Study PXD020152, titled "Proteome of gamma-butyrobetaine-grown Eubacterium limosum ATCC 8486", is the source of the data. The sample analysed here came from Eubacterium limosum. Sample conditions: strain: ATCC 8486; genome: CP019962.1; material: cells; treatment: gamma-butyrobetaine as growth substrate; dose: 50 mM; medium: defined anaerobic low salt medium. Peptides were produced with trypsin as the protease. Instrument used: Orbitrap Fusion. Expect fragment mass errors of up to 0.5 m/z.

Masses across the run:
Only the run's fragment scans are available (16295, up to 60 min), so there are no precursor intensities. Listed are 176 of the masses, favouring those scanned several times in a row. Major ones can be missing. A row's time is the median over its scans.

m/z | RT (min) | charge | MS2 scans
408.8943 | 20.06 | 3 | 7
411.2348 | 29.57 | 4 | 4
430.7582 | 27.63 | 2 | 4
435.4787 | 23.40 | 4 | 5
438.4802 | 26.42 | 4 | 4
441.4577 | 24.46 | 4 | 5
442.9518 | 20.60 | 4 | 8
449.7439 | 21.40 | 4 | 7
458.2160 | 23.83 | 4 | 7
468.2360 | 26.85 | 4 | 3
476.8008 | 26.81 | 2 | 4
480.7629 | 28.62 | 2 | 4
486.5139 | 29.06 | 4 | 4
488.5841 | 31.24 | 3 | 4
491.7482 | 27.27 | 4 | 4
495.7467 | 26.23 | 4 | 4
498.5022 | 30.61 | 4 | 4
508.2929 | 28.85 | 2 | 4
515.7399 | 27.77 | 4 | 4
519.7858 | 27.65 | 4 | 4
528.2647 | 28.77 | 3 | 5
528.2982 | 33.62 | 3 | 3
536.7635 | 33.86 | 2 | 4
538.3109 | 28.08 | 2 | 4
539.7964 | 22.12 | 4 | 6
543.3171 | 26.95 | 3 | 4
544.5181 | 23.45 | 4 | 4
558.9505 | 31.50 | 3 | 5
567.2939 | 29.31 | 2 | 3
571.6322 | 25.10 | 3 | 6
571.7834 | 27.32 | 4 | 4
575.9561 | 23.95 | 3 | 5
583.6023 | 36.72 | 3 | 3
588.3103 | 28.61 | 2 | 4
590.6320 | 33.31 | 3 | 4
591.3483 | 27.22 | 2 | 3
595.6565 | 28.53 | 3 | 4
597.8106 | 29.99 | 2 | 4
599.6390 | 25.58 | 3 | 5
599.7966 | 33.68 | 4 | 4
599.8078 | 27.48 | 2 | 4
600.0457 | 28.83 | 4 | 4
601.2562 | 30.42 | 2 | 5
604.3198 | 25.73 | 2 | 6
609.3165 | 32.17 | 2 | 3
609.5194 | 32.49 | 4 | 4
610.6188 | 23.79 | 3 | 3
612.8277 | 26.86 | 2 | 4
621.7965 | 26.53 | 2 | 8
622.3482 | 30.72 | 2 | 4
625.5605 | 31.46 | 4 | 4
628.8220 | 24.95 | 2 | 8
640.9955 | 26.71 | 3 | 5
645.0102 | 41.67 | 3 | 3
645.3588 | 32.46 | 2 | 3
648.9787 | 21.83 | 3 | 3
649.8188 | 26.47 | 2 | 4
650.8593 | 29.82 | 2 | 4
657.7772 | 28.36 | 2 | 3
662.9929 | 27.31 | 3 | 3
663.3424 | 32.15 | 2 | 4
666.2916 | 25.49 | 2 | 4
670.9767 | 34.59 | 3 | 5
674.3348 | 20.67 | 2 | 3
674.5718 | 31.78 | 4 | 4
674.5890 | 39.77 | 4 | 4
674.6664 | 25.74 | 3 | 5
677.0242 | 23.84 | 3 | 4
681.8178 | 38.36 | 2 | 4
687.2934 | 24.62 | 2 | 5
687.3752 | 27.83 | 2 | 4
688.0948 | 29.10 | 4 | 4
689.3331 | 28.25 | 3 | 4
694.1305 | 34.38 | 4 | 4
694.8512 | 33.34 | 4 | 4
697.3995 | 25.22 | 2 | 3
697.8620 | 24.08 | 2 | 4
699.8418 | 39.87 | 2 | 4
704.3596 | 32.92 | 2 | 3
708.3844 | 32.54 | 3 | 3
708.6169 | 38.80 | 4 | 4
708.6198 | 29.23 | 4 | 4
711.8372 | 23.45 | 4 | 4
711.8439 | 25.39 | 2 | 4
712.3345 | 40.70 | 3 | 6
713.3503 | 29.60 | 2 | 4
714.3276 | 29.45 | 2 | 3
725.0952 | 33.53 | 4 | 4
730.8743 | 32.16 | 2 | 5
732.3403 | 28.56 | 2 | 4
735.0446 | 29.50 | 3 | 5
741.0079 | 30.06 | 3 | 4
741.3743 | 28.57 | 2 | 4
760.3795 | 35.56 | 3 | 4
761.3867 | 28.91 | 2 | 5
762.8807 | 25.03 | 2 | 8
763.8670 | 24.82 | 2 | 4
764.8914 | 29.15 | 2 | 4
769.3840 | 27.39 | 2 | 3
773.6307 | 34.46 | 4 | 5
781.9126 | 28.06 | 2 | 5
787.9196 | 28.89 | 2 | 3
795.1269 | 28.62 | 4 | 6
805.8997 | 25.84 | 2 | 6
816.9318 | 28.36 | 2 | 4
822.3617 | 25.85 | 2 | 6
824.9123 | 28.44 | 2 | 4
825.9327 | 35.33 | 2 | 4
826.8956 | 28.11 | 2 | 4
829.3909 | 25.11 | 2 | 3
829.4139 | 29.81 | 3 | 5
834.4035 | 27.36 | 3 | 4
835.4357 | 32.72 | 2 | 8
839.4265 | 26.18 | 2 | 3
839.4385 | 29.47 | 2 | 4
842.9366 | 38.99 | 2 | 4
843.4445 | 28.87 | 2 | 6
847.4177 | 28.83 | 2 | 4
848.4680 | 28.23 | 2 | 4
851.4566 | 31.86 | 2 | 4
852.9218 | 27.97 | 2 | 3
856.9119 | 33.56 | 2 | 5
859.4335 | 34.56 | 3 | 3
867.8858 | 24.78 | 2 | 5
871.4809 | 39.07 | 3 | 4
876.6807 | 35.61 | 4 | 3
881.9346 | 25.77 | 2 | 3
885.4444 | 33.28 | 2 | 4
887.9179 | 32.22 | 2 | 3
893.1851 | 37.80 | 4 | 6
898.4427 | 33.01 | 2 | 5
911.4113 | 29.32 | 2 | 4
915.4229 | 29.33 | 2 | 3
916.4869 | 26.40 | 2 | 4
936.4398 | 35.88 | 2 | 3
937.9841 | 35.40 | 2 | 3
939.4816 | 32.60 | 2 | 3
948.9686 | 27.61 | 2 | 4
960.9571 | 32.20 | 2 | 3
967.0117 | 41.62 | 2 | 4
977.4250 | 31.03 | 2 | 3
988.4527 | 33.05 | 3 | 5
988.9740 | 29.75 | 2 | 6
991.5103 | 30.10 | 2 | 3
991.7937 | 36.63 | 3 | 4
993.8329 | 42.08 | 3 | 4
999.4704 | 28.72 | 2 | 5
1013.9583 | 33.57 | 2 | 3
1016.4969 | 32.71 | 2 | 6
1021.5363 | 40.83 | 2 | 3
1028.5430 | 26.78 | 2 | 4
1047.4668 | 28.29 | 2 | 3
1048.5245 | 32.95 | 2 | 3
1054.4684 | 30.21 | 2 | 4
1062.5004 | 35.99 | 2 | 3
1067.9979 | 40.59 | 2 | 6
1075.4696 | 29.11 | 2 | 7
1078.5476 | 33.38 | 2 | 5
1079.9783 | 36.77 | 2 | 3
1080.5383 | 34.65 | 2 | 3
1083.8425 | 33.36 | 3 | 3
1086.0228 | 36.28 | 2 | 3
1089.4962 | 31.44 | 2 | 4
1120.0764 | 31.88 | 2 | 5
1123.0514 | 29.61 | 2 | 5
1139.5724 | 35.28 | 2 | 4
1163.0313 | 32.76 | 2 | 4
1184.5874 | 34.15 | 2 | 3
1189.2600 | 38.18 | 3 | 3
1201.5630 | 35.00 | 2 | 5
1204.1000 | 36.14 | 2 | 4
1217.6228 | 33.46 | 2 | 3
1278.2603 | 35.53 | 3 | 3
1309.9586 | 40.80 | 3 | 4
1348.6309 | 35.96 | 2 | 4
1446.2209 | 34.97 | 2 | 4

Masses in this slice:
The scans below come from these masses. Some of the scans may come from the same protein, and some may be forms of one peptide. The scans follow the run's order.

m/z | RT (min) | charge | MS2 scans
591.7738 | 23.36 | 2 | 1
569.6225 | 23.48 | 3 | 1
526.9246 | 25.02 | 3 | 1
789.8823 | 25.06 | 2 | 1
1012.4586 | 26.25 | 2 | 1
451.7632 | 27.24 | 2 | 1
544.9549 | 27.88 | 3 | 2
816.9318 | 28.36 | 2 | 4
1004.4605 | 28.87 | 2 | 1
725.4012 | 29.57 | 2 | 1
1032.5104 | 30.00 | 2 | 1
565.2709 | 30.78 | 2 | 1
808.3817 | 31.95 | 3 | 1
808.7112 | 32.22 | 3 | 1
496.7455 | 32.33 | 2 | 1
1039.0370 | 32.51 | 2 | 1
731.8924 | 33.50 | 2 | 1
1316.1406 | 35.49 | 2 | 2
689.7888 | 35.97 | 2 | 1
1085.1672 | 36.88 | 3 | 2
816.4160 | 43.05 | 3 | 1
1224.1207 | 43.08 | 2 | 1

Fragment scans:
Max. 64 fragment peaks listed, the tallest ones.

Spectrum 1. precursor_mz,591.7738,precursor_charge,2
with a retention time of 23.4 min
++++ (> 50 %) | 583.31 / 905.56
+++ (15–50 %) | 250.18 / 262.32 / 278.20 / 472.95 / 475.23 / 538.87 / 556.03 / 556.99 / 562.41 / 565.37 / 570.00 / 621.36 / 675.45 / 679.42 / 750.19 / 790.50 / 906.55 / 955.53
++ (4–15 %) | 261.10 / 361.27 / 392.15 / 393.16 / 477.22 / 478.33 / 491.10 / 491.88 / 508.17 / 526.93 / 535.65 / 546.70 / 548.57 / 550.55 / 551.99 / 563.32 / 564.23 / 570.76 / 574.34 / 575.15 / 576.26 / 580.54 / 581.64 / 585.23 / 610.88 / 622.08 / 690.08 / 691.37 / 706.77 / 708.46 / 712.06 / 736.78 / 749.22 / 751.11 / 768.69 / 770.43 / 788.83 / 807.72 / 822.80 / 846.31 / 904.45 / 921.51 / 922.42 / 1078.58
Fragment assignments: 250.18 -> a2, 261.10 -> b2-NH3, 262.32 -> y2, 278.20 -> b2, 361.27 -> y3, 475.23 -> y4, 491.10 -> b4-NH3, 508.17 -> b4, 562.41 -> y5, 563.32 -> y5 isotope, 621.36 -> b5, 675.45 -> y6, 691.37 -> b6-NH3, 708.46 -> b6, 790.50 -> y7, 904.45 -> b8-NH3, 905.56 -> y8, 906.55 -> y8 isotope, 921.51 -> b8
Candidate sequences:
1) NYDDISNVSR (very high)
Protein: Tetratricopeptide repeat protein (ELLFYP34_03863, A0A6N3GDY1)

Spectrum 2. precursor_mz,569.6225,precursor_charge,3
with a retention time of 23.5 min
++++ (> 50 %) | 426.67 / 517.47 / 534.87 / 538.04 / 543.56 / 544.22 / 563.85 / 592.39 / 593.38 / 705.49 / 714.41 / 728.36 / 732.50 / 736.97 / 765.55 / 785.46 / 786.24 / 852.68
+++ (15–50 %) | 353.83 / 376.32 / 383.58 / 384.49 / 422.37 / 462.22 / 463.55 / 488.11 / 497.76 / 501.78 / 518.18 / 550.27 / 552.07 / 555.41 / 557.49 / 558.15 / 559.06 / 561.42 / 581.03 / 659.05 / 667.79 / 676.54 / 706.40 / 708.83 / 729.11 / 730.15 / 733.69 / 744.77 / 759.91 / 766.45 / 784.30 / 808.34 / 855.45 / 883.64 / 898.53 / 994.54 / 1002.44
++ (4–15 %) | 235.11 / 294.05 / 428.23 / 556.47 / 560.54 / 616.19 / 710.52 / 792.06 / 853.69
Fragment assignments: 235.11 -> b2-NH3, 376.32 -> y3, 426.67 -> y7^2, 428.23 -> b8^2, 462.22 -> y8^2, 497.76 -> y9^2, 501.78 -> b9^2, 563.85 -> p-H2O^3, 592.39 -> y5, 705.49 -> y6, 706.40 -> y6 isotope, 728.36 -> y13^2, 785.46 -> y14^2, 852.68 -> y7, 853.69 -> y7 isotope, 855.45 -> b8, 994.54 -> y9, 1002.44 -> b9
Candidate sequences:
1) HNIC[Carbamidomethyl]TSAAFISETKK (very high)
Protein: Endolytic murein transglycosylase (mltG, A0AAC9W284)

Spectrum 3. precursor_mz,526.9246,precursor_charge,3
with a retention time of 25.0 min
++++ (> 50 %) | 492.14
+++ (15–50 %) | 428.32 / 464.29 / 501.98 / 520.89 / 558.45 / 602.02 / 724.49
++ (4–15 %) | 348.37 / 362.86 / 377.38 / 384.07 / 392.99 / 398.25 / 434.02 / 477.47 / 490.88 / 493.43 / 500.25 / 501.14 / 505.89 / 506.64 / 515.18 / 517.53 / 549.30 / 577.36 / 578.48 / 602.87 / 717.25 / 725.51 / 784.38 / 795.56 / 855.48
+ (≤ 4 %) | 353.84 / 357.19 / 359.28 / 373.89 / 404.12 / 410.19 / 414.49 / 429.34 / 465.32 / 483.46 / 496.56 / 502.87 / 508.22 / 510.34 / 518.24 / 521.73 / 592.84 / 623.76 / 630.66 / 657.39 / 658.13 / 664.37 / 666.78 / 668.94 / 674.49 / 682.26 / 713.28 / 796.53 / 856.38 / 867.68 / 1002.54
Relative to scan 2, the neutral mass is about 128.09 Da lighter. The peaks in common include scan 2's b8, b8^2, b9 and b9^2. Shifted by that mass, divided by the ion's charge: scan 2's y5 to 464.29 (y4 here), y6 to 577.36 (y5 here), y7 to 724.49 (y6 here), y7^2 to 362.86 (y6^2 here), y9^2 to 434.02 (y8^2 here).
Fragment assignments: 359.28 -> y3-H2O, 362.86 -> y6^2, 377.38 -> y3, 428.32 -> b8^2, 434.02 -> y8^2, 464.29 -> y4, 465.32 -> y4 isotope, 477.47 -> y9^2, 501.98 -> b9^2, 558.45 -> b10^2, 577.36 -> y5, 578.48 -> y5 isotope, 602.02 -> b11^2, 664.37 -> y12^2, 717.25 -> b13^2, 724.49 -> y6, 725.51 -> y6 isotope, 784.38 -> b7, 795.56 -> y7, 796.53 -> y7 isotope, 855.48 -> b8, 856.38 -> b8 isotope, 1002.54 -> b9
Candidate sequences:
1) HNIC[Carbamidomethyl]TSAAFISETK (very high)
Protein: Endolytic murein transglycosylase (mltG, A0AAC9W284)

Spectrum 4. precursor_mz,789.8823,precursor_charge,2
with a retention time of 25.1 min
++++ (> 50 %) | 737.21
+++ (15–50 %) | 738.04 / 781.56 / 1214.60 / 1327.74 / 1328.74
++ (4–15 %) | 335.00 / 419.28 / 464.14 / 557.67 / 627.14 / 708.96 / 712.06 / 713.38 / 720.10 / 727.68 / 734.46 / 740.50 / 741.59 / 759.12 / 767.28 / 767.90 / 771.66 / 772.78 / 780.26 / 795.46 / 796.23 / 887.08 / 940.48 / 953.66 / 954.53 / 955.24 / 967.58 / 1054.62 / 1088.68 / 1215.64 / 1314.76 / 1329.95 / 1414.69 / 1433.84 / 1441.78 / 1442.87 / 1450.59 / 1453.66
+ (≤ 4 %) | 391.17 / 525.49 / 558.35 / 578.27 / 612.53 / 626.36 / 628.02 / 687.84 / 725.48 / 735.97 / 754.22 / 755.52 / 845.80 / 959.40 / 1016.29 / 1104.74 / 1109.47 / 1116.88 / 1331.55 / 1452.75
Fragment assignments: 419.28 -> b8-H2O^2, 464.14 -> y4, 626.36 -> b5, 713.38 -> b6, 767.28 -> b7-NH3, 795.46 -> y7, 953.66 -> y9, 1054.62 -> y10, 1214.60 -> y11, 1215.64 -> y11 isotope, 1314.76 -> b12-NH3, 1327.74 -> y12, 1331.55 -> b12, 1414.69 -> b13-H2O, 1441.78 -> y13, 1442.87 -> y13 isotope
Candidate sequences:
1) HNIC[Carbamidomethyl]TSAAFISETK (very high)
Protein: Endolytic murein transglycosylase (mltG, A0AAC9W284)

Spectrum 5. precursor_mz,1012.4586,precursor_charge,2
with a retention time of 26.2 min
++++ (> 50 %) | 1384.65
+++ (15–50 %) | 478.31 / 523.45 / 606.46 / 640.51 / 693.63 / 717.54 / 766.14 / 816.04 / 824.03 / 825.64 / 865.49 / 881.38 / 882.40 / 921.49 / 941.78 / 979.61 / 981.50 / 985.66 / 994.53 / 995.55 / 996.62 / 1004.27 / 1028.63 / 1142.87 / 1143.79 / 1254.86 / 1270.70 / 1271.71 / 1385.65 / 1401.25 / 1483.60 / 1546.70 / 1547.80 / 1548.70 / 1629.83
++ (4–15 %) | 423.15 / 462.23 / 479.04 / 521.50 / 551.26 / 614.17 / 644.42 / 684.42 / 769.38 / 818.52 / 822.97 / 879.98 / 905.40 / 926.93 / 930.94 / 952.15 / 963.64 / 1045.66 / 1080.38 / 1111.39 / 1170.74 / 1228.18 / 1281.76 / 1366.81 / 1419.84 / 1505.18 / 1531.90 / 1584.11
Fragment assignments: 478.31 -> y4, 606.46 -> y5, 640.51 -> b5, 717.54 -> y6-NH3, 824.03 -> y13^2, 865.49 -> b7-NH3, 881.38 -> y7, 979.61 -> b8-NH3, 1028.63 -> y8, 1142.87 -> y9, 1143.79 -> b9, 1270.70 -> y10, 1366.81 -> y11-H2O, 1384.65 -> y11, 1385.65 -> y11 isotope, 1546.70 -> b12, 1547.80 -> y12, 1548.70 -> y12 isotope, 1629.83 -> b13-H2O or y13-NH3
Candidate sequences:
1) FTEVYNQNFM[Oxidation]QQTTEK (very high)
Protein: Endolytic murein transglycosylase (mltG, A0AAC9W284)

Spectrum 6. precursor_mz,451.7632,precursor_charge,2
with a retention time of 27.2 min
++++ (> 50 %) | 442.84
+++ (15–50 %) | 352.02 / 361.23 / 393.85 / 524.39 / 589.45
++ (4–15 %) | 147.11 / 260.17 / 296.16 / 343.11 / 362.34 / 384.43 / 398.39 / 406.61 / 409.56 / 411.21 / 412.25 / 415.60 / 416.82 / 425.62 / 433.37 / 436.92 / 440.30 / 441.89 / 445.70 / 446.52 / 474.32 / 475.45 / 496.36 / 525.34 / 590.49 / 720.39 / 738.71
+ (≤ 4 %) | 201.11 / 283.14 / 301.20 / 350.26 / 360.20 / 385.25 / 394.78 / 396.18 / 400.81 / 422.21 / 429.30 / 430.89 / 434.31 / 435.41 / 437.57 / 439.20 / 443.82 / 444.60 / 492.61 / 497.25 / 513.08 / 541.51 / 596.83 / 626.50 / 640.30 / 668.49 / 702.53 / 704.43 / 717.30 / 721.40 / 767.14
Fragment assignments: 147.11 -> y1, 201.11 -> b2, 260.17 -> y2, 296.16 -> b3-H2O, 352.02 -> y6^2, 361.23 -> y3, 362.34 -> y3 isotope, 411.21 -> b4-H2O, 429.30 -> b4, 442.84 -> p-H2O^2, 474.32 -> y4, 475.45 -> y4 isotope, 524.39 -> b5-H2O, 525.34 -> b5-H2O isotope, 589.45 -> y5, 590.49 -> y5 isotope, 702.53 -> y6
Candidate sequences:
1) EAIDITIK (very high)
Protein: PTS glucitol/sorbitol transporter subunit IIB (B2M23_04055, A0AAC9W1J6)

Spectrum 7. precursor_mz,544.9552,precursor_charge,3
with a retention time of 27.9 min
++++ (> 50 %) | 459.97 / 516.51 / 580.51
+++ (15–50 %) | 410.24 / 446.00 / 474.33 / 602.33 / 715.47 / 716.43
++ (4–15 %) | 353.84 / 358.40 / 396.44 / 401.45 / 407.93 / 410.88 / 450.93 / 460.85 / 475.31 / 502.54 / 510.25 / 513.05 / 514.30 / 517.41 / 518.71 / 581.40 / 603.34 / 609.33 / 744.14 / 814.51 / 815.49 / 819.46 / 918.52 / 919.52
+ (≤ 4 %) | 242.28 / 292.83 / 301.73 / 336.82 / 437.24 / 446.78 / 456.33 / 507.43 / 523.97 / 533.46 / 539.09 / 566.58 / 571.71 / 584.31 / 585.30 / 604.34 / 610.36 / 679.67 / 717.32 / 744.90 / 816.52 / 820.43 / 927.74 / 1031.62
Fragment assignments: 301.73 -> y5^2, 353.84 -> b8^2, 358.40 -> y6^2, 407.93 -> y7^2, 410.24 -> b9^2, 450.93 -> b10-H2O^2, 459.97 -> b10^2, 474.33 -> y4, 475.31 -> y4 isotope, 507.43 -> b11-H2O^2, 513.05 -> y9^2, 516.51 -> b11^2, 580.51 -> b12^2, 585.30 -> y5-NH3, 602.33 -> y5, 603.34 -> y5 isotope, 609.33 -> b7, 610.36 -> b7 isotope, 715.47 -> y6, 716.43 -> y6 isotope, 744.14 -> b15^2, 814.51 -> y7, 815.49 -> y7 isotope, 819.46 -> b9, 820.43 -> b9 isotope, 918.52 -> b10, 919.52 -> b10 isotope, 1031.62 -> b11
Candidate sequences:
1) GHGGWGGPLVIQPTEK (very high)
Protein: PTS glucitol/sorbitol transporter subunit IIB (B2M23_04055, A0AAC9W1J6)

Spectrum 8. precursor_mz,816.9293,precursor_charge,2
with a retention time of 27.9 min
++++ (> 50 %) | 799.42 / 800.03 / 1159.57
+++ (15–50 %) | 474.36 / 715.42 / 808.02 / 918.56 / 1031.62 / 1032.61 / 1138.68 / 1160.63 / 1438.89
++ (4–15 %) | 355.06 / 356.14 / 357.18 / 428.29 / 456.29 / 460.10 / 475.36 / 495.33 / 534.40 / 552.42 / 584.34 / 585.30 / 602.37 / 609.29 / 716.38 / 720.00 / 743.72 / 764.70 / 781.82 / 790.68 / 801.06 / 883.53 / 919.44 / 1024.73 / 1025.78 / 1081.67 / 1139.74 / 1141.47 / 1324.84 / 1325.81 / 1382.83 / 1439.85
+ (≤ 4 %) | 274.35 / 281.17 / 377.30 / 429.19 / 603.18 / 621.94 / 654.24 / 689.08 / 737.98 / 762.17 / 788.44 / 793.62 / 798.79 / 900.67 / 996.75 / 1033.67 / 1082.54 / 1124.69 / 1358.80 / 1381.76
Same neutral mass as scan 7, at another charge and at about the same time. Recurring here: scan 7's b7, b10, b11, y4, y5 and y6.
Fragment assignments: 281.17 -> a4, 377.30 -> y3, 456.29 -> y4-H2O, 474.36 -> y4, 475.36 -> y4 isotope, 495.33 -> b5, 534.40 -> b6-H2O, 552.42 -> b6, 584.34 -> y5-H2O, 585.30 -> y5-NH3, 602.37 -> y5, 603.18 -> y5 isotope, 609.29 -> b7, 715.42 -> y6, 716.38 -> y6 isotope, 720.00 -> y14^2, 788.44 -> y15^2, 808.02 -> p-H2O^2, 900.67 -> b10-H2O, 918.56 -> b10, 919.44 -> b10 isotope, 1024.73 -> y9, 1025.78 -> y9 isotope, 1031.62 -> b11, 1032.61 -> b11 isotope, 1081.67 -> y10, 1082.54 -> y10 isotope, 1138.68 -> y11, 1139.74 -> y11 isotope, 1159.57 -> b12, 1160.63 -> b12 isotope, 1324.84 -> y12, 1325.81 -> y12 isotope, 1381.76 -> y13, 1438.89 -> y14, 1439.85 -> y14 isotope
Candidate sequences:
1) GHGGWGGPLVIQPTEK (very high)
Protein: PTS glucitol/sorbitol transporter subunit IIB (B2M23_04055, A0AAC9W1J6)

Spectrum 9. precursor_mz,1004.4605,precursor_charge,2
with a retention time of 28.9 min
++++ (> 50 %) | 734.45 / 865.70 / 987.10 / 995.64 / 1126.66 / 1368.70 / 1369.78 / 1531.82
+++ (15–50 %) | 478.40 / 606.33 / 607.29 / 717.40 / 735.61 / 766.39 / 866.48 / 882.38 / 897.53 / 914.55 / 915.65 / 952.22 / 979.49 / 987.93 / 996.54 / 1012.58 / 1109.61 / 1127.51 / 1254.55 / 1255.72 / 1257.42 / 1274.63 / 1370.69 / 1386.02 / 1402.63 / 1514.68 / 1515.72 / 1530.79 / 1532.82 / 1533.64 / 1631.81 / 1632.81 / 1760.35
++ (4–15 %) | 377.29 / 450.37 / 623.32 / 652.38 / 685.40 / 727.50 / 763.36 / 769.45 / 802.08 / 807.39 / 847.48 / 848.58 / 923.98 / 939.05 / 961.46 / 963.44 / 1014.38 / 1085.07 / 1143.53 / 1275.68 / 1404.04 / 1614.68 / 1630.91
Against scan 5, this peptide measures about 16.00 Da lighter. Shared peaks include that scan's b9, y4 and y5. Shifted by that mass: that scan's b12 to 1530.79, y8 to 1012.58, y9 to 1126.66, y10 to 1254.55, y11 to 1368.70.
Fragment assignments: 377.29 -> y3, 478.40 -> y4, 606.33 -> y5, 607.29 -> y5 isotope, 623.32 -> b5-NH3, 717.40 -> y6-NH3, 734.45 -> y6, 735.61 -> y6 isotope, 766.39 -> y12^2, 847.48 -> y7-H2O, 882.38 -> b7, 979.49 -> b8-NH3, 995.64 -> p-H2O^2, 1012.58 -> y8, 1109.61 -> y9-NH3, 1126.66 -> y9, 1127.51 -> y9 isotope, 1143.53 -> b9, 1254.55 -> y10, 1255.72 -> y10 isotope, 1274.63 -> b10, 1275.68 -> b10 isotope, 1368.70 -> y11, 1369.78 -> y11 isotope, 1402.63 -> b11, 1530.79 -> b12, 1531.82 -> y12, 1532.82 -> y12 isotope, 1614.68 -> b13-NH3, 1630.91 -> y13, 1631.81 -> b13, 1632.81 -> b13 isotope
Candidate sequences:
1) FTEVYNQNFMQQTTEK (very high)
Protein: Endolytic murein transglycosylase (mltG, A0AAC9W284)

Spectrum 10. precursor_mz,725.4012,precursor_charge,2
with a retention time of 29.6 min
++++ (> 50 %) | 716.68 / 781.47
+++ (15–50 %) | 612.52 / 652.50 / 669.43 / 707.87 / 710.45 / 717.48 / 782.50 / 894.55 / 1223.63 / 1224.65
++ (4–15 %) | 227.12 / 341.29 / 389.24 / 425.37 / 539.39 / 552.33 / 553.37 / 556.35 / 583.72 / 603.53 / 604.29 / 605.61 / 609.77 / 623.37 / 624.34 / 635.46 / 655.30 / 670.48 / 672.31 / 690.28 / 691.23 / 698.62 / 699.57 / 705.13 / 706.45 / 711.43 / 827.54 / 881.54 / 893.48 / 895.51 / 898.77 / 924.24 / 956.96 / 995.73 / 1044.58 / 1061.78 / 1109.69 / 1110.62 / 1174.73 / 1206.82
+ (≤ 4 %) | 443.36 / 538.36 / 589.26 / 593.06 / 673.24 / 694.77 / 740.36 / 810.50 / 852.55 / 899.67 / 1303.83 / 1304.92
Fragment assignments: 227.12 -> b2, 341.29 -> b3, 389.24 -> y3, 538.36 -> b5-H2O, 539.39 -> b5-NH3, 552.33 -> y4, 556.35 -> b5, 603.53 -> y11-H2O^2, 612.52 -> y11^2, 623.37 -> y5, 624.34 -> y5 isotope, 652.50 -> b6-NH3, 669.43 -> b6, 670.48 -> b6 isotope, 710.45 -> y6, 711.43 -> y6 isotope, 716.68 -> p-H2O^2, 740.36 -> b7, 781.47 -> y7, 782.50 -> y7 isotope, 810.50 -> b8-NH3, 827.54 -> b8, 881.54 -> b9-NH3, 894.55 -> y8, 895.51 -> y8 isotope, 995.73 -> y9, 1044.58 -> b10-NH3, 1109.69 -> y10, 1110.62 -> y10 isotope, 1174.73 -> b11, 1223.63 -> y11, 1224.65 -> y11 isotope, 1303.83 -> b12, 1304.92 -> b12 isotope
Candidate sequences:
1) IINNTLASAYLEK (very high)
Protein: Tetratricopeptide repeat protein (ELLFYP34_03863, A0A6N3GDY1)

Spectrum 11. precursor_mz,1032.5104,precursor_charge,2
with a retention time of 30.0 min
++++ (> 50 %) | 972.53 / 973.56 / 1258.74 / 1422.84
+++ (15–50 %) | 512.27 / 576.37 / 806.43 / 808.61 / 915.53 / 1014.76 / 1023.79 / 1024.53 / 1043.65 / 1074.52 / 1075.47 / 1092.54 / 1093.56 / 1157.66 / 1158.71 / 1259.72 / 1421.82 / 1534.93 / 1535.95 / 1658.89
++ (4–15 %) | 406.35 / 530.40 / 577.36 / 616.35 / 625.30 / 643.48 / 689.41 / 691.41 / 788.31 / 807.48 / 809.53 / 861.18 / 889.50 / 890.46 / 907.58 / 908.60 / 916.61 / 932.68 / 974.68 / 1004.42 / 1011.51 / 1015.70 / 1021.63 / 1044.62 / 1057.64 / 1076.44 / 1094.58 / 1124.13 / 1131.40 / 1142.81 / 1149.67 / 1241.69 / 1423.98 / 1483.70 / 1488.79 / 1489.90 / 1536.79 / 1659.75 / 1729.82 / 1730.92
Fragment assignments: 406.35 -> y4, 512.27 -> b5-H2O, 530.40 -> b5, 576.37 -> y6, 625.30 -> b6-H2O, 643.48 -> b6, 689.41 -> y7, 806.43 -> b7, 807.48 -> b7 isotope, 808.61 -> y16-H2O^2, 889.50 -> b8-H2O, 890.46 -> b8-NH3, 907.58 -> b8, 908.60 -> b8 isotope, 915.53 -> y9, 916.61 -> y9 isotope, 932.68 -> y18^2, 972.53 -> y10, 973.56 -> y10 isotope, 1004.42 -> b9-NH3, 1021.63 -> b9, 1023.79 -> p-H2O^2, 1043.65 -> y11, 1044.62 -> y11 isotope, 1074.52 -> b10-H2O, 1092.54 -> b10, 1149.67 -> b11, 1157.66 -> y12, 1158.71 -> y12 isotope, 1241.69 -> y13-NH3, 1258.74 -> y13, 1259.72 -> y13 isotope, 1421.82 -> y14, 1488.79 -> b14, 1534.93 -> y15, 1658.89 -> b16, 1659.75 -> b16 isotope, 1729.82 -> b17, 1730.92 -> y17-H2O
Candidate sequences:
1) EADDVLYTNAGPEIAVASTK (very high)
Protein: Glutamine--fructose-6-phosphate aminotransferase [isomerizing] (glmS, A0ABT5UNZ4)

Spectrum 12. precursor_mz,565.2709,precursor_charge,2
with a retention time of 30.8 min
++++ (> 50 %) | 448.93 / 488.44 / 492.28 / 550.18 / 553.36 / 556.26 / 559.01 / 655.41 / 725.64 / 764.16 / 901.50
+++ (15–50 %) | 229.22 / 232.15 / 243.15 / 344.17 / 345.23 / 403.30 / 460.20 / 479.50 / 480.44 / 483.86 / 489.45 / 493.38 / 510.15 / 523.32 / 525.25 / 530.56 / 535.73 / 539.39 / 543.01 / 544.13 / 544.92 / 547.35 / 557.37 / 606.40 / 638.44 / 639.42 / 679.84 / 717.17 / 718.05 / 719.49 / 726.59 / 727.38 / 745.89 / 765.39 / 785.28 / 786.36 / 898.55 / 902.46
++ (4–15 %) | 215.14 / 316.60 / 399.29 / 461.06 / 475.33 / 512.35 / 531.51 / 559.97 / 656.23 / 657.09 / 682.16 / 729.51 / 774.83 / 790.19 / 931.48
Fragment assignments: 215.14 -> y2-NH3, 229.22 -> b2, 232.15 -> y2, 344.17 -> b3, 345.23 -> y3, 475.33 -> y4-NH3 or b4, 492.28 -> y4, 493.38 -> y4 isotope, 556.26 -> p-H2O^2, 655.41 -> y5, 656.23 -> y5 isotope, 785.28 -> b6, 786.36 -> y6, 898.55 -> b7, 901.50 -> y7, 902.46 -> y7 isotope
Candidate sequences:
1) IDDMYFIGR (very high)
Protein: Glutamine--fructose-6-phosphate aminotransferase [isomerizing] (glmS, A0ABT5UNZ4)

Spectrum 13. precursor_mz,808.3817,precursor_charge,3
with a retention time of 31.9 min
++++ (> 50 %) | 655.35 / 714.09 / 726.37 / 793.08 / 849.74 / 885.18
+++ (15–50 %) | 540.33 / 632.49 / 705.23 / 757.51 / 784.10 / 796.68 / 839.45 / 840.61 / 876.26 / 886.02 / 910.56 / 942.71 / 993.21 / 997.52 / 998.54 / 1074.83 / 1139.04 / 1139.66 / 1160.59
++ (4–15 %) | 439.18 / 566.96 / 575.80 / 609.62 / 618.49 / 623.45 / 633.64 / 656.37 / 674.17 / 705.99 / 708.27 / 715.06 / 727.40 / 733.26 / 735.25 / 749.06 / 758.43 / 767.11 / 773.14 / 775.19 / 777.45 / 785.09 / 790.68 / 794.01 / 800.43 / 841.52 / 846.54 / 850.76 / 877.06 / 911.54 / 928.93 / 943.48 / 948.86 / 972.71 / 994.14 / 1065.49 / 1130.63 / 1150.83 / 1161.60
Fragment assignments: 439.18 -> y3, 540.33 -> y4, 566.96 -> b11-H2O^2, 575.80 -> b11^2, 623.45 -> b12-H2O^2, 632.49 -> b12^2, 655.35 -> y5, 656.37 -> y5 isotope, 708.27 -> y6-H2O, 714.09 -> b13^2, 726.37 -> y6, 727.40 -> y6 isotope, 757.51 -> b14^2, 777.45 -> b7, 784.10 -> b15-H2O^2, 793.08 -> b15^2, 839.45 -> y7, 849.74 -> b16^2, 885.18 -> b17^2, 910.56 -> y8, 911.54 -> y8 isotope, 928.93 -> y17^2, 942.71 -> b18^2, 972.71 -> y18^2, 993.21 -> b19^2, 997.52 -> y9, 998.54 -> y9 isotope, 1065.49 -> b20-H2O^2, 1074.83 -> b20^2, 1139.04 -> b21^2, 1160.59 -> y10, 1161.60 -> y10 isotope
Candidate sequences:
1) NHEVSPIGSNDLYSALADTYEK (very high)
Protein: Tetratricopeptide repeat protein (ELLFYP34_03863, A0A6N3GDY1)

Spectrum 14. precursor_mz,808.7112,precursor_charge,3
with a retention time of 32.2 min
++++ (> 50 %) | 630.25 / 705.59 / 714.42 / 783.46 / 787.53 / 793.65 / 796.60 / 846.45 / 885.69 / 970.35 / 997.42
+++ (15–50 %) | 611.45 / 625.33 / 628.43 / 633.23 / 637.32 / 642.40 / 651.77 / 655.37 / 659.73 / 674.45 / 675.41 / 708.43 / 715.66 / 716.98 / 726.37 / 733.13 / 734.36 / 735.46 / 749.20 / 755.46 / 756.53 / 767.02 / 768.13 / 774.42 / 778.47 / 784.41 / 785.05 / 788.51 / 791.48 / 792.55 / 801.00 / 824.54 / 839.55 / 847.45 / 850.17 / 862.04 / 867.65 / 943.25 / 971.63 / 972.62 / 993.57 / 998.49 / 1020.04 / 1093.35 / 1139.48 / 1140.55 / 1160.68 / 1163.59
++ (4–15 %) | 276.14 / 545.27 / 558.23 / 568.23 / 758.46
Against scan 13, the neutral mass is about 0.99 Da heavier. Recurring here: scan 13's b19^2, b21^2, y5, y6, y7, y9, y10 and y18^2.
Fragment assignments: 276.14 -> y2, 568.23 -> b5, 633.23 -> b12^2, 655.37 -> y5, 708.43 -> y6-H2O, 714.42 -> b13^2, 726.37 -> y6, 778.47 -> b7, 793.65 -> b15^2, 839.55 -> y7, 850.17 -> b16^2, 885.69 -> b17^2, 943.25 -> b18^2, 972.62 -> y18^2, 993.57 -> b19^2, 997.42 -> y9, 998.49 -> y9 isotope, 1139.48 -> b21^2, 1160.68 -> y10
Candidate sequences:
1) N[Deamidated]HEVSPIGSNDLYSALADTYEK (moderate)
2) NHEVSPIGSN[Deamidated]DLYSALADTYEK (very low)
Protein: Tetratricopeptide repeat protein (ELLFYP34_03863, A0A6N3GDY1)

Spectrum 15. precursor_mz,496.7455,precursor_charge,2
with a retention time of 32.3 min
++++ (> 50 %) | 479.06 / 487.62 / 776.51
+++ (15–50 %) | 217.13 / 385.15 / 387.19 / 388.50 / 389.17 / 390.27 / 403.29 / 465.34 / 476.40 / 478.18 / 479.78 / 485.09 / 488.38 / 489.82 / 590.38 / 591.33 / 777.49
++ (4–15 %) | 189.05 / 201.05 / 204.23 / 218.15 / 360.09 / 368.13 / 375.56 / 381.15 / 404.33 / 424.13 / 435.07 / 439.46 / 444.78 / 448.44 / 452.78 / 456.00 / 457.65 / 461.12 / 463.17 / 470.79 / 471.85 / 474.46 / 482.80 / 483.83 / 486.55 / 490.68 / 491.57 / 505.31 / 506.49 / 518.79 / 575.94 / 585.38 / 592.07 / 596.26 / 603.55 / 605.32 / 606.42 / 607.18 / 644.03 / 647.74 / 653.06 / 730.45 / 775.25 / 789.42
Fragment assignments: 189.05 -> a2, 204.23 -> y2, 217.13 -> b2, 385.15 -> b3-H2O, 390.27 -> y3, 403.29 -> b3, 487.62 -> p-H2O^2, 585.38 -> b5-H2O, 590.38 -> y5, 591.33 -> y5 isotope, 776.51 -> y6, 777.49 -> y6 isotope, 789.42 -> b6
Candidate sequences:
1) DTWSLWGK (very high)
Protein: Undecaprenyl-diphosphatase (uppP, A0AAC9QT55)

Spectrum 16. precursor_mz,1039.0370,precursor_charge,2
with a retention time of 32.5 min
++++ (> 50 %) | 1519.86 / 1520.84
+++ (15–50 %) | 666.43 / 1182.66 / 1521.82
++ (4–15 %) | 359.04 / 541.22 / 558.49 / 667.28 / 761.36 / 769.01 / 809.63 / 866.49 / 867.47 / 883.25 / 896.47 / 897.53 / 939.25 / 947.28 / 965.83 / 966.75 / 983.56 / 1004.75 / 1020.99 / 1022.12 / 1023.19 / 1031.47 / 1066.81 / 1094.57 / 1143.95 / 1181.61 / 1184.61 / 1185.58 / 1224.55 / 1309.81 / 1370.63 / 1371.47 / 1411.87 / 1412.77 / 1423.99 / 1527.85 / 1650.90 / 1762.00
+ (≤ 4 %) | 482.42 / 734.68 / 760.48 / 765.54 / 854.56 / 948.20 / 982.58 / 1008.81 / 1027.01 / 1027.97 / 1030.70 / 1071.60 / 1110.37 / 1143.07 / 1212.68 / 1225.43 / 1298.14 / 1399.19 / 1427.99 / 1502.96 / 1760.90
Fragment assignments: 541.22 -> b5-NH3, 558.49 -> b5, 666.43 -> y6, 667.28 -> y6 isotope, 760.48 -> y14^2, 765.54 -> y7, 866.49 -> y8, 867.47 -> y8 isotope, 896.47 -> b8, 947.28 -> y17^2, 982.58 -> y18^2, 983.56 -> b9, 1094.57 -> y10, 1181.61 -> y11, 1309.81 -> y12, 1411.87 -> b13, 1519.86 -> y14, 1520.84 -> y14 isotope, 1650.90 -> y15, 1760.90 -> b16, 1762.00 -> b16 isotope
Candidate sequences:
1) IAQNMPLQSDITVDYALGK (very high)
Protein: Endolytic murein transglycosylase (mltG, A0AAC9W284)

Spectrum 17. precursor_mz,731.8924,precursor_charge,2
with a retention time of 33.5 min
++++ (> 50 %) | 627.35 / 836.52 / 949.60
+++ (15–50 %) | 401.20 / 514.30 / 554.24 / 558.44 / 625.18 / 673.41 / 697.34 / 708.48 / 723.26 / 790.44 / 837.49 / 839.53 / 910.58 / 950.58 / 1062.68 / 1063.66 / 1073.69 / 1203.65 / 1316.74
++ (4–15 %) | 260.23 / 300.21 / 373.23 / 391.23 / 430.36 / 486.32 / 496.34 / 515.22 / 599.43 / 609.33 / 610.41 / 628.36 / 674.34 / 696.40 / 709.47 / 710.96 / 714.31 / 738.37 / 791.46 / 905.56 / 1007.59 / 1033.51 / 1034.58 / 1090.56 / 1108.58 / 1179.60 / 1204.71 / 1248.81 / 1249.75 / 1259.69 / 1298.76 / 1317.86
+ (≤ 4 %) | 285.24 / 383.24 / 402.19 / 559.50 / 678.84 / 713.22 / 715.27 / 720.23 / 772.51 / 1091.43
Fragment assignments: 260.23 -> y2, 373.23 -> a4 or y3, 383.24 -> b4-H2O, 401.20 -> b4, 402.19 -> b4 isotope, 430.36 -> y4, 486.32 -> a5, 496.34 -> b5-H2O, 514.30 -> b5, 515.22 -> b5 isotope, 558.44 -> y5, 559.50 -> y5 isotope, 599.43 -> a6, 609.33 -> b6-H2O, 625.18 -> y11^2, 627.35 -> b6, 628.36 -> b6 isotope, 673.41 -> y6, 674.34 -> y6 isotope, 723.26 -> p-H2O^2, 772.51 -> b7-H2O, 790.44 -> b7, 791.46 -> b7 isotope, 836.52 -> y7, 837.49 -> y7 isotope, 905.56 -> b8, 949.60 -> y8, 950.58 -> y8 isotope, 1033.51 -> b9, 1034.58 -> b9 isotope, 1062.68 -> y9, 1063.66 -> y9 isotope, 1090.56 -> b10, 1091.43 -> b10 isotope, 1203.65 -> b11, 1204.71 -> b11 isotope, 1248.81 -> y11, 1249.75 -> y11 isotope, 1298.76 -> b12-H2O, 1316.74 -> b12, 1317.86 -> b12 isotope
Candidate sequences:
1) DVGEILYDQGLIK (very high)
Protein: Endolytic murein transglycosylase (mltG, A0AAC9W284)

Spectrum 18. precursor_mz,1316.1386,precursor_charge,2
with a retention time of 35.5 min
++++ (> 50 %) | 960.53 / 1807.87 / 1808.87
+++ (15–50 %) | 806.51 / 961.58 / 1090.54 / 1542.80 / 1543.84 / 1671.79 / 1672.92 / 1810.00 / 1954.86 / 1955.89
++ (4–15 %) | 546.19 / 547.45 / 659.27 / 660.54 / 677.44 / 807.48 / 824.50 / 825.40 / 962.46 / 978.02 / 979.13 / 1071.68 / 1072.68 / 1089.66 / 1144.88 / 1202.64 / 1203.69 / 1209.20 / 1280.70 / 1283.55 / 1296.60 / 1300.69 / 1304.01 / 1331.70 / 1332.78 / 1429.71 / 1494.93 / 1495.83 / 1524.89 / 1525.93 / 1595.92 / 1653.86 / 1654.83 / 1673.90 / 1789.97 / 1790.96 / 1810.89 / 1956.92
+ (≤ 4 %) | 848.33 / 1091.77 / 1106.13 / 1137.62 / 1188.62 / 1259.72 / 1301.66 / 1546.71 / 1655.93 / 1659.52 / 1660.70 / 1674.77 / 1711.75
Fragment assignments: 546.19 -> b5-H2O, 547.45 -> y5, 659.27 -> b6-H2O, 677.44 -> b6, 806.51 -> y8, 807.48 -> y8 isotope, 824.50 -> b7, 825.40 -> b7 isotope, 960.53 -> y10, 961.58 -> y10 isotope, 978.02 -> y18^2, 1089.66 -> y11, 1137.62 -> b10, 1144.88 -> y21^2, 1202.64 -> y12, 1203.69 -> y12 isotope, 1209.20 -> y22^2, 1300.69 -> b11, 1301.66 -> b11 isotope, 1331.70 -> y13, 1332.78 -> y13 isotope, 1429.71 -> b12, 1494.93 -> y14, 1495.83 -> y14 isotope, 1524.89 -> b13-H2O, 1525.93 -> b13-H2O isotope, 1542.80 -> b13, 1543.84 -> b13 isotope, 1595.92 -> y15, 1653.86 -> b14-H2O, 1654.83 -> b14-NH3, 1655.93 -> b14-NH3 isotope, 1671.79 -> b14, 1672.92 -> b14 isotope, 1789.97 -> y17-H2O, 1807.87 -> y17, 1808.87 -> y17 isotope, 1954.86 -> y18, 1955.89 -> y18 isotope
Candidate sequences:
1) TLEGYLFPDTYEIEPGSTASDVVK (very high)
Protein: Endolytic murein transglycosylase (mltG, A0AAC9W284)

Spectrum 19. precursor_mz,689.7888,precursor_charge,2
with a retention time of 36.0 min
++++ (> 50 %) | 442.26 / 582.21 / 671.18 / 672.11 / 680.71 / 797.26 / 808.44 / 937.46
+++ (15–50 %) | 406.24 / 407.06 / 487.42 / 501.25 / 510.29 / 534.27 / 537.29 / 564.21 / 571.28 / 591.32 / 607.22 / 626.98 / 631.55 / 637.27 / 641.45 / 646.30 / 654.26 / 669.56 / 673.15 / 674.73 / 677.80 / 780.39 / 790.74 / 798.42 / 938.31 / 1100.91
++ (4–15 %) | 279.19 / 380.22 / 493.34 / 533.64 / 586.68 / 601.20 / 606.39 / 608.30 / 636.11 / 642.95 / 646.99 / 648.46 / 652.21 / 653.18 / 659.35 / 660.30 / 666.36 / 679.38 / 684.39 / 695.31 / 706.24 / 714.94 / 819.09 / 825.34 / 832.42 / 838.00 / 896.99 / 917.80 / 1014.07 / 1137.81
Fragment assignments: 279.19 -> y2, 442.26 -> y3, 564.21 -> b5-H2O, 571.28 -> y4, 582.21 -> b5, 666.36 -> y5-H2O, 680.71 -> p-H2O^2, 684.39 -> y5, 695.31 -> b6, 797.26 -> y6, 798.42 -> y6 isotope, 808.44 -> b7, 937.46 -> b8, 938.31 -> b8 isotope
Candidate sequences:
1) SDSYEILEYME (very high)
Protein: Uncharacterized protein (B2M23_09970, A0AAC9W2M8)

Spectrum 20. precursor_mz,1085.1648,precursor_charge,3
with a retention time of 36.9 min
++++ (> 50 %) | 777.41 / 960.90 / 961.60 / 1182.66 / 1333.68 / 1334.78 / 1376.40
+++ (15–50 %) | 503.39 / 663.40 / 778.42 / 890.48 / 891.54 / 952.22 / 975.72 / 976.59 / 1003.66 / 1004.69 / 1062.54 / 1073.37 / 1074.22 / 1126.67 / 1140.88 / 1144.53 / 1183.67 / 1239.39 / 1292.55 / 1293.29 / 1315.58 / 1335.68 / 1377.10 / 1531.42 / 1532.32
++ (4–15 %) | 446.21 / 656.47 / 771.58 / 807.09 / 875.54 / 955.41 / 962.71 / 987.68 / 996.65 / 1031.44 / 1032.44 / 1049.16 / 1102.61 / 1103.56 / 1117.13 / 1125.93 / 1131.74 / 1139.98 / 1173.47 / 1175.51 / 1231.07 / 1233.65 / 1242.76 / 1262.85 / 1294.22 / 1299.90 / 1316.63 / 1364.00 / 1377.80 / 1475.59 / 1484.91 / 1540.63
Fragment assignments: 446.21 -> y4 or y8^2, 503.39 -> y5, 656.47 -> b7, 663.40 -> y6, 771.58 -> b8, 777.41 -> y7, 778.42 -> y7 isotope, 890.48 -> y8, 891.54 -> y8 isotope, 952.22 -> b19-H2O^2 or y17-H2O^2, 960.90 -> y17^2 or b19^2, 975.72 -> b10, 976.59 -> b10 isotope, 987.68 -> b20-H2O^2, 996.65 -> b20^2, 1003.66 -> y9, 1004.69 -> y9 isotope, 1062.54 -> b11, 1102.61 -> y10, 1103.56 -> y10 isotope, 1117.13 -> b22-H2O^2, 1125.93 -> b22^2, 1139.98 -> y21^2, 1182.66 -> b23^2, 1239.39 -> b24^2, 1299.90 -> y24^2, 1333.68 -> y12 or b14, 1376.40 -> b26^2, 1531.42 -> b30-H2O^2
Candidate sequences:
1) LTGAEAIDGFSN[Deamidated]GVPDDEMAC[Carbamidomethyl]VIINC[Carbamidomethyl]GGTLR (low)
Protein: PTS glucitol/sorbitol transporter subunit IIB (B2M23_04055, A0AAC9W1J6), if the peptide is right

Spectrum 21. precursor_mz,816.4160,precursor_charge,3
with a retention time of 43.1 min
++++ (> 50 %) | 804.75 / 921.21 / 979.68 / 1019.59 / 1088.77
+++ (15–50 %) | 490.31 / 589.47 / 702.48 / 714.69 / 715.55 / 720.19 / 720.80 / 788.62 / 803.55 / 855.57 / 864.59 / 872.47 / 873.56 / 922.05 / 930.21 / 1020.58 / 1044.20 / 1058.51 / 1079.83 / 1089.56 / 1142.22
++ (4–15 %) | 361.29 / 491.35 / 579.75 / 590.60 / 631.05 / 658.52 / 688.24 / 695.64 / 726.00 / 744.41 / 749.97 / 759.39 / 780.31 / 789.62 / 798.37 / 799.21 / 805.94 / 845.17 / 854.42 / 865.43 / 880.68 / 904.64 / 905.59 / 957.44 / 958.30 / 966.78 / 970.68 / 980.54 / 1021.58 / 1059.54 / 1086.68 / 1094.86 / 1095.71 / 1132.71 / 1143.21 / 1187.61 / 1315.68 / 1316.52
Fragment assignments: 361.29 -> y3, 490.31 -> y4, 491.35 -> y4 isotope, 589.47 -> y5, 590.60 -> y5 isotope, 631.05 -> y11^2, 658.52 -> b12^2, 688.24 -> b7, 695.64 -> y12^2, 702.48 -> y6, 714.69 -> b13^2, 759.39 -> b8, 788.62 -> y13^2, 803.55 -> y7, 845.17 -> y14^2, 854.42 -> b9-H2O, 864.59 -> b16-H2O^2, 872.47 -> b9, 880.68 -> y15^2, 904.64 -> y8, 921.21 -> b17-H2O^2, 930.21 -> b17^2, 957.44 -> y17-H2O^2, 966.78 -> y17^2, 970.68 -> b18-H2O^2, 979.68 -> b18^2, 1019.59 -> y9, 1020.58 -> y9 isotope, 1044.20 -> b19^2, 1058.51 -> b10, 1059.54 -> b10 isotope, 1088.77 -> y19^2, 1094.86 -> b20^2, 1132.71 -> y10, 1142.22 -> b21-H2O^2, 1187.61 -> b11, 1315.68 -> b12, 1316.52 -> b12 isotope
Candidate sequences:
1) EAAPFGDALWEQIDTTIVETLK (very high)
Protein: Type 1 encapsulin shell protein (B2M23_04905, A0AAC9W2G4)

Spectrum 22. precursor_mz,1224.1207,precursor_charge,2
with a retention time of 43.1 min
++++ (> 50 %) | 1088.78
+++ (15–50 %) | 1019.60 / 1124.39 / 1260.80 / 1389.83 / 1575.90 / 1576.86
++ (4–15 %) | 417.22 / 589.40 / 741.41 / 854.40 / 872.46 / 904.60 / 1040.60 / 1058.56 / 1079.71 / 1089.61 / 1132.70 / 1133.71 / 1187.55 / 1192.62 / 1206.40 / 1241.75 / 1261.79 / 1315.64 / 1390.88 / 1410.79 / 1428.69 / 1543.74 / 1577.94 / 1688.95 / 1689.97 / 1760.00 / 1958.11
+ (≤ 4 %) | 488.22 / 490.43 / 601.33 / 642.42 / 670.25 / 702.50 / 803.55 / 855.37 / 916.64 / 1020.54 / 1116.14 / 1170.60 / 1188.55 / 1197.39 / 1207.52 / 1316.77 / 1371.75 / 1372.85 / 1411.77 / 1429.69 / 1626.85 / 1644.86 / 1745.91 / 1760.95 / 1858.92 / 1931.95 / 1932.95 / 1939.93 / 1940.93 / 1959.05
Same neutral mass as scan 21, in a different charge state and at about the same time. Recurring here: scan 21's y4, y5, y6, y7, y8, y9, y10 and y19^2.
Fragment assignments: 488.22 -> a5, 490.43 -> y4, 589.40 -> y5, 670.25 -> b7-H2O, 702.50 -> y6, 741.41 -> b8-H2O, 803.55 -> y7, 854.40 -> b9-H2O, 855.37 -> b9-H2O isotope, 872.46 -> b9, 904.60 -> y8, 1019.60 -> y9, 1020.54 -> y9 isotope, 1040.60 -> b10-H2O, 1058.56 -> b10, 1088.78 -> y19^2, 1124.39 -> y20^2, 1132.70 -> y10, 1133.71 -> y10 isotope, 1170.60 -> b11-NH3, 1187.55 -> b11, 1188.55 -> b11 isotope, 1260.80 -> y11, 1261.79 -> y11 isotope, 1315.64 -> b12, 1316.77 -> b12 isotope, 1371.75 -> y12-H2O, 1372.85 -> y12-NH3, 1389.83 -> y12, 1390.88 -> y12 isotope, 1410.79 -> b13-H2O, 1428.69 -> b13, 1429.69 -> b13 isotope, 1543.74 -> b14, 1575.90 -> y13, 1576.86 -> y13 isotope, 1626.85 -> b15-H2O, 1644.86 -> b15, 1688.95 -> y14, 1689.97 -> y14 isotope, 1745.91 -> b16, 1760.00 -> y15, 1760.95 -> y15 isotope, 1858.92 -> b17, 1931.95 -> y17, 1932.95 -> y17 isotope, 1939.93 -> b18-H2O, 1958.11 -> b18, 1959.05 -> b18 isotope
Candidate sequences:
1) EAAPFGDALWEQIDTTIVETLK (very high)
Protein: Type 1 encapsulin shell protein (B2M23_04905, A0AAC9W2G4)

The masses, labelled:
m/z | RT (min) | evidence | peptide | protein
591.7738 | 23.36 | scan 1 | NYDDISNVSR | Tetratricopeptide repeat protein (A0A6N3GDY1)
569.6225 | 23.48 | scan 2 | HNIC[Carbamidomethyl]TSAAFISETKK | mltG
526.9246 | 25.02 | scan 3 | HNIC[Carbamidomethyl]TSAAFISETK | mltG
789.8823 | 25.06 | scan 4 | HNIC[Carbamidomethyl]TSAAFISETK | mltG
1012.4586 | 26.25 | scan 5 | FTEVYNQNFM[Oxidation]QQTTEK | mltG
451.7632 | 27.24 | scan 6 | EAIDITIK | PTS glucitol/sorbitol transporter subunit IIB (A0AAC9W1J6)
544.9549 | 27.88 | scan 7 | GHGGWGGPLVIQPTEK | PTS glucitol/sorbitol transporter subunit IIB (A0AAC9W1J6)
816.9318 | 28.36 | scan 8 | GHGGWGGPLVIQPTEK | PTS glucitol/sorbitol transporter subunit IIB (A0AAC9W1J6)
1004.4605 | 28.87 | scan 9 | FTEVYNQNFMQQTTEK | mltG
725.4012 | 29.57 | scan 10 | IINNTLASAYLEK | Tetratricopeptide repeat protein (A0A6N3GDY1)
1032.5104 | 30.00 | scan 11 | EADDVLYTNAGPEIAVASTK | glmS
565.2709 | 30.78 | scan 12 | IDDMYFIGR | glmS
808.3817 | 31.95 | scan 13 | NHEVSPIGSNDLYSALADTYEK | Tetratricopeptide repeat protein (A0A6N3GDY1)
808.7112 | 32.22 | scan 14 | N[Deamidated]HEVSPIGSNDLYSALADTYEK (site uncertain) | Tetratricopeptide repeat protein (A0A6N3GDY1)
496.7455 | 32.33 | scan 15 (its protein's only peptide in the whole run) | DTWSLWGK | uppP (rests on one peptide)
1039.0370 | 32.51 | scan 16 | IAQNMPLQSDITVDYALGK | mltG
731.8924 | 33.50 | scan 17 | DVGEILYDQGLIK | mltG
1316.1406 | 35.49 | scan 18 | TLEGYLFPDTYEIEPGSTASDVVK | mltG
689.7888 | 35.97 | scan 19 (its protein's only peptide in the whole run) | SDSYEILEYME | Uncharacterized protein (A0AAC9W2M8) (rests on one peptide)
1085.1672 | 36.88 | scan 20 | LTGAEAIDGFSN[Deamidated]GVPDDEMAC[Carbamidomethyl]VIINC[Carbamidomethyl]GGTLR (only a guess) | PTS glucitol/sorbitol transporter subunit IIB (A0AAC9W1J6), if the peptide is right
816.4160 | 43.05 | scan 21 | EAAPFGDALWEQIDTTIVETLK | Type 1 encapsulin shell protein (A0AAC9W2G4)
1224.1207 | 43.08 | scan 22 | EAAPFGDALWEQIDTTIVETLK | Type 1 encapsulin shell protein (A0AAC9W2G4)

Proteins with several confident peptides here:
- Scans 1, 10, 13 and 14: 3 peptides of Tetratricopeptide repeat protein (ELLFYP34_03863, A0A6N3GDY1). These scans cover residues 96-105, 107-119 and 176-197 of its 230 residues.
- Scans 2, 3, 4, 5, 9, 16, 17 and 18: 6 peptides of Endolytic murein transglycosylase (mltG, A0AAC9W284). These scans cover residues 201-213, 282-296, 317-340, 346-361 and 396-414 of its 493 residues.
- Scans 6, 7 and 8: 2 peptides of PTS glucitol/sorbitol transporter subunit IIB (B2M23_04055, A0AAC9W1J6). These scans cover residues 10-25 and 173-180 of its 322 residues. Scan 20 may belong here too.
- Scans 11 and 12: 2 peptides of Glutamine--fructose-6-phosphate aminotransferase [isomerizing] (glmS, A0ABT5UNZ4). These scans cover residues 383-402 and 464-472 of its 608 residues.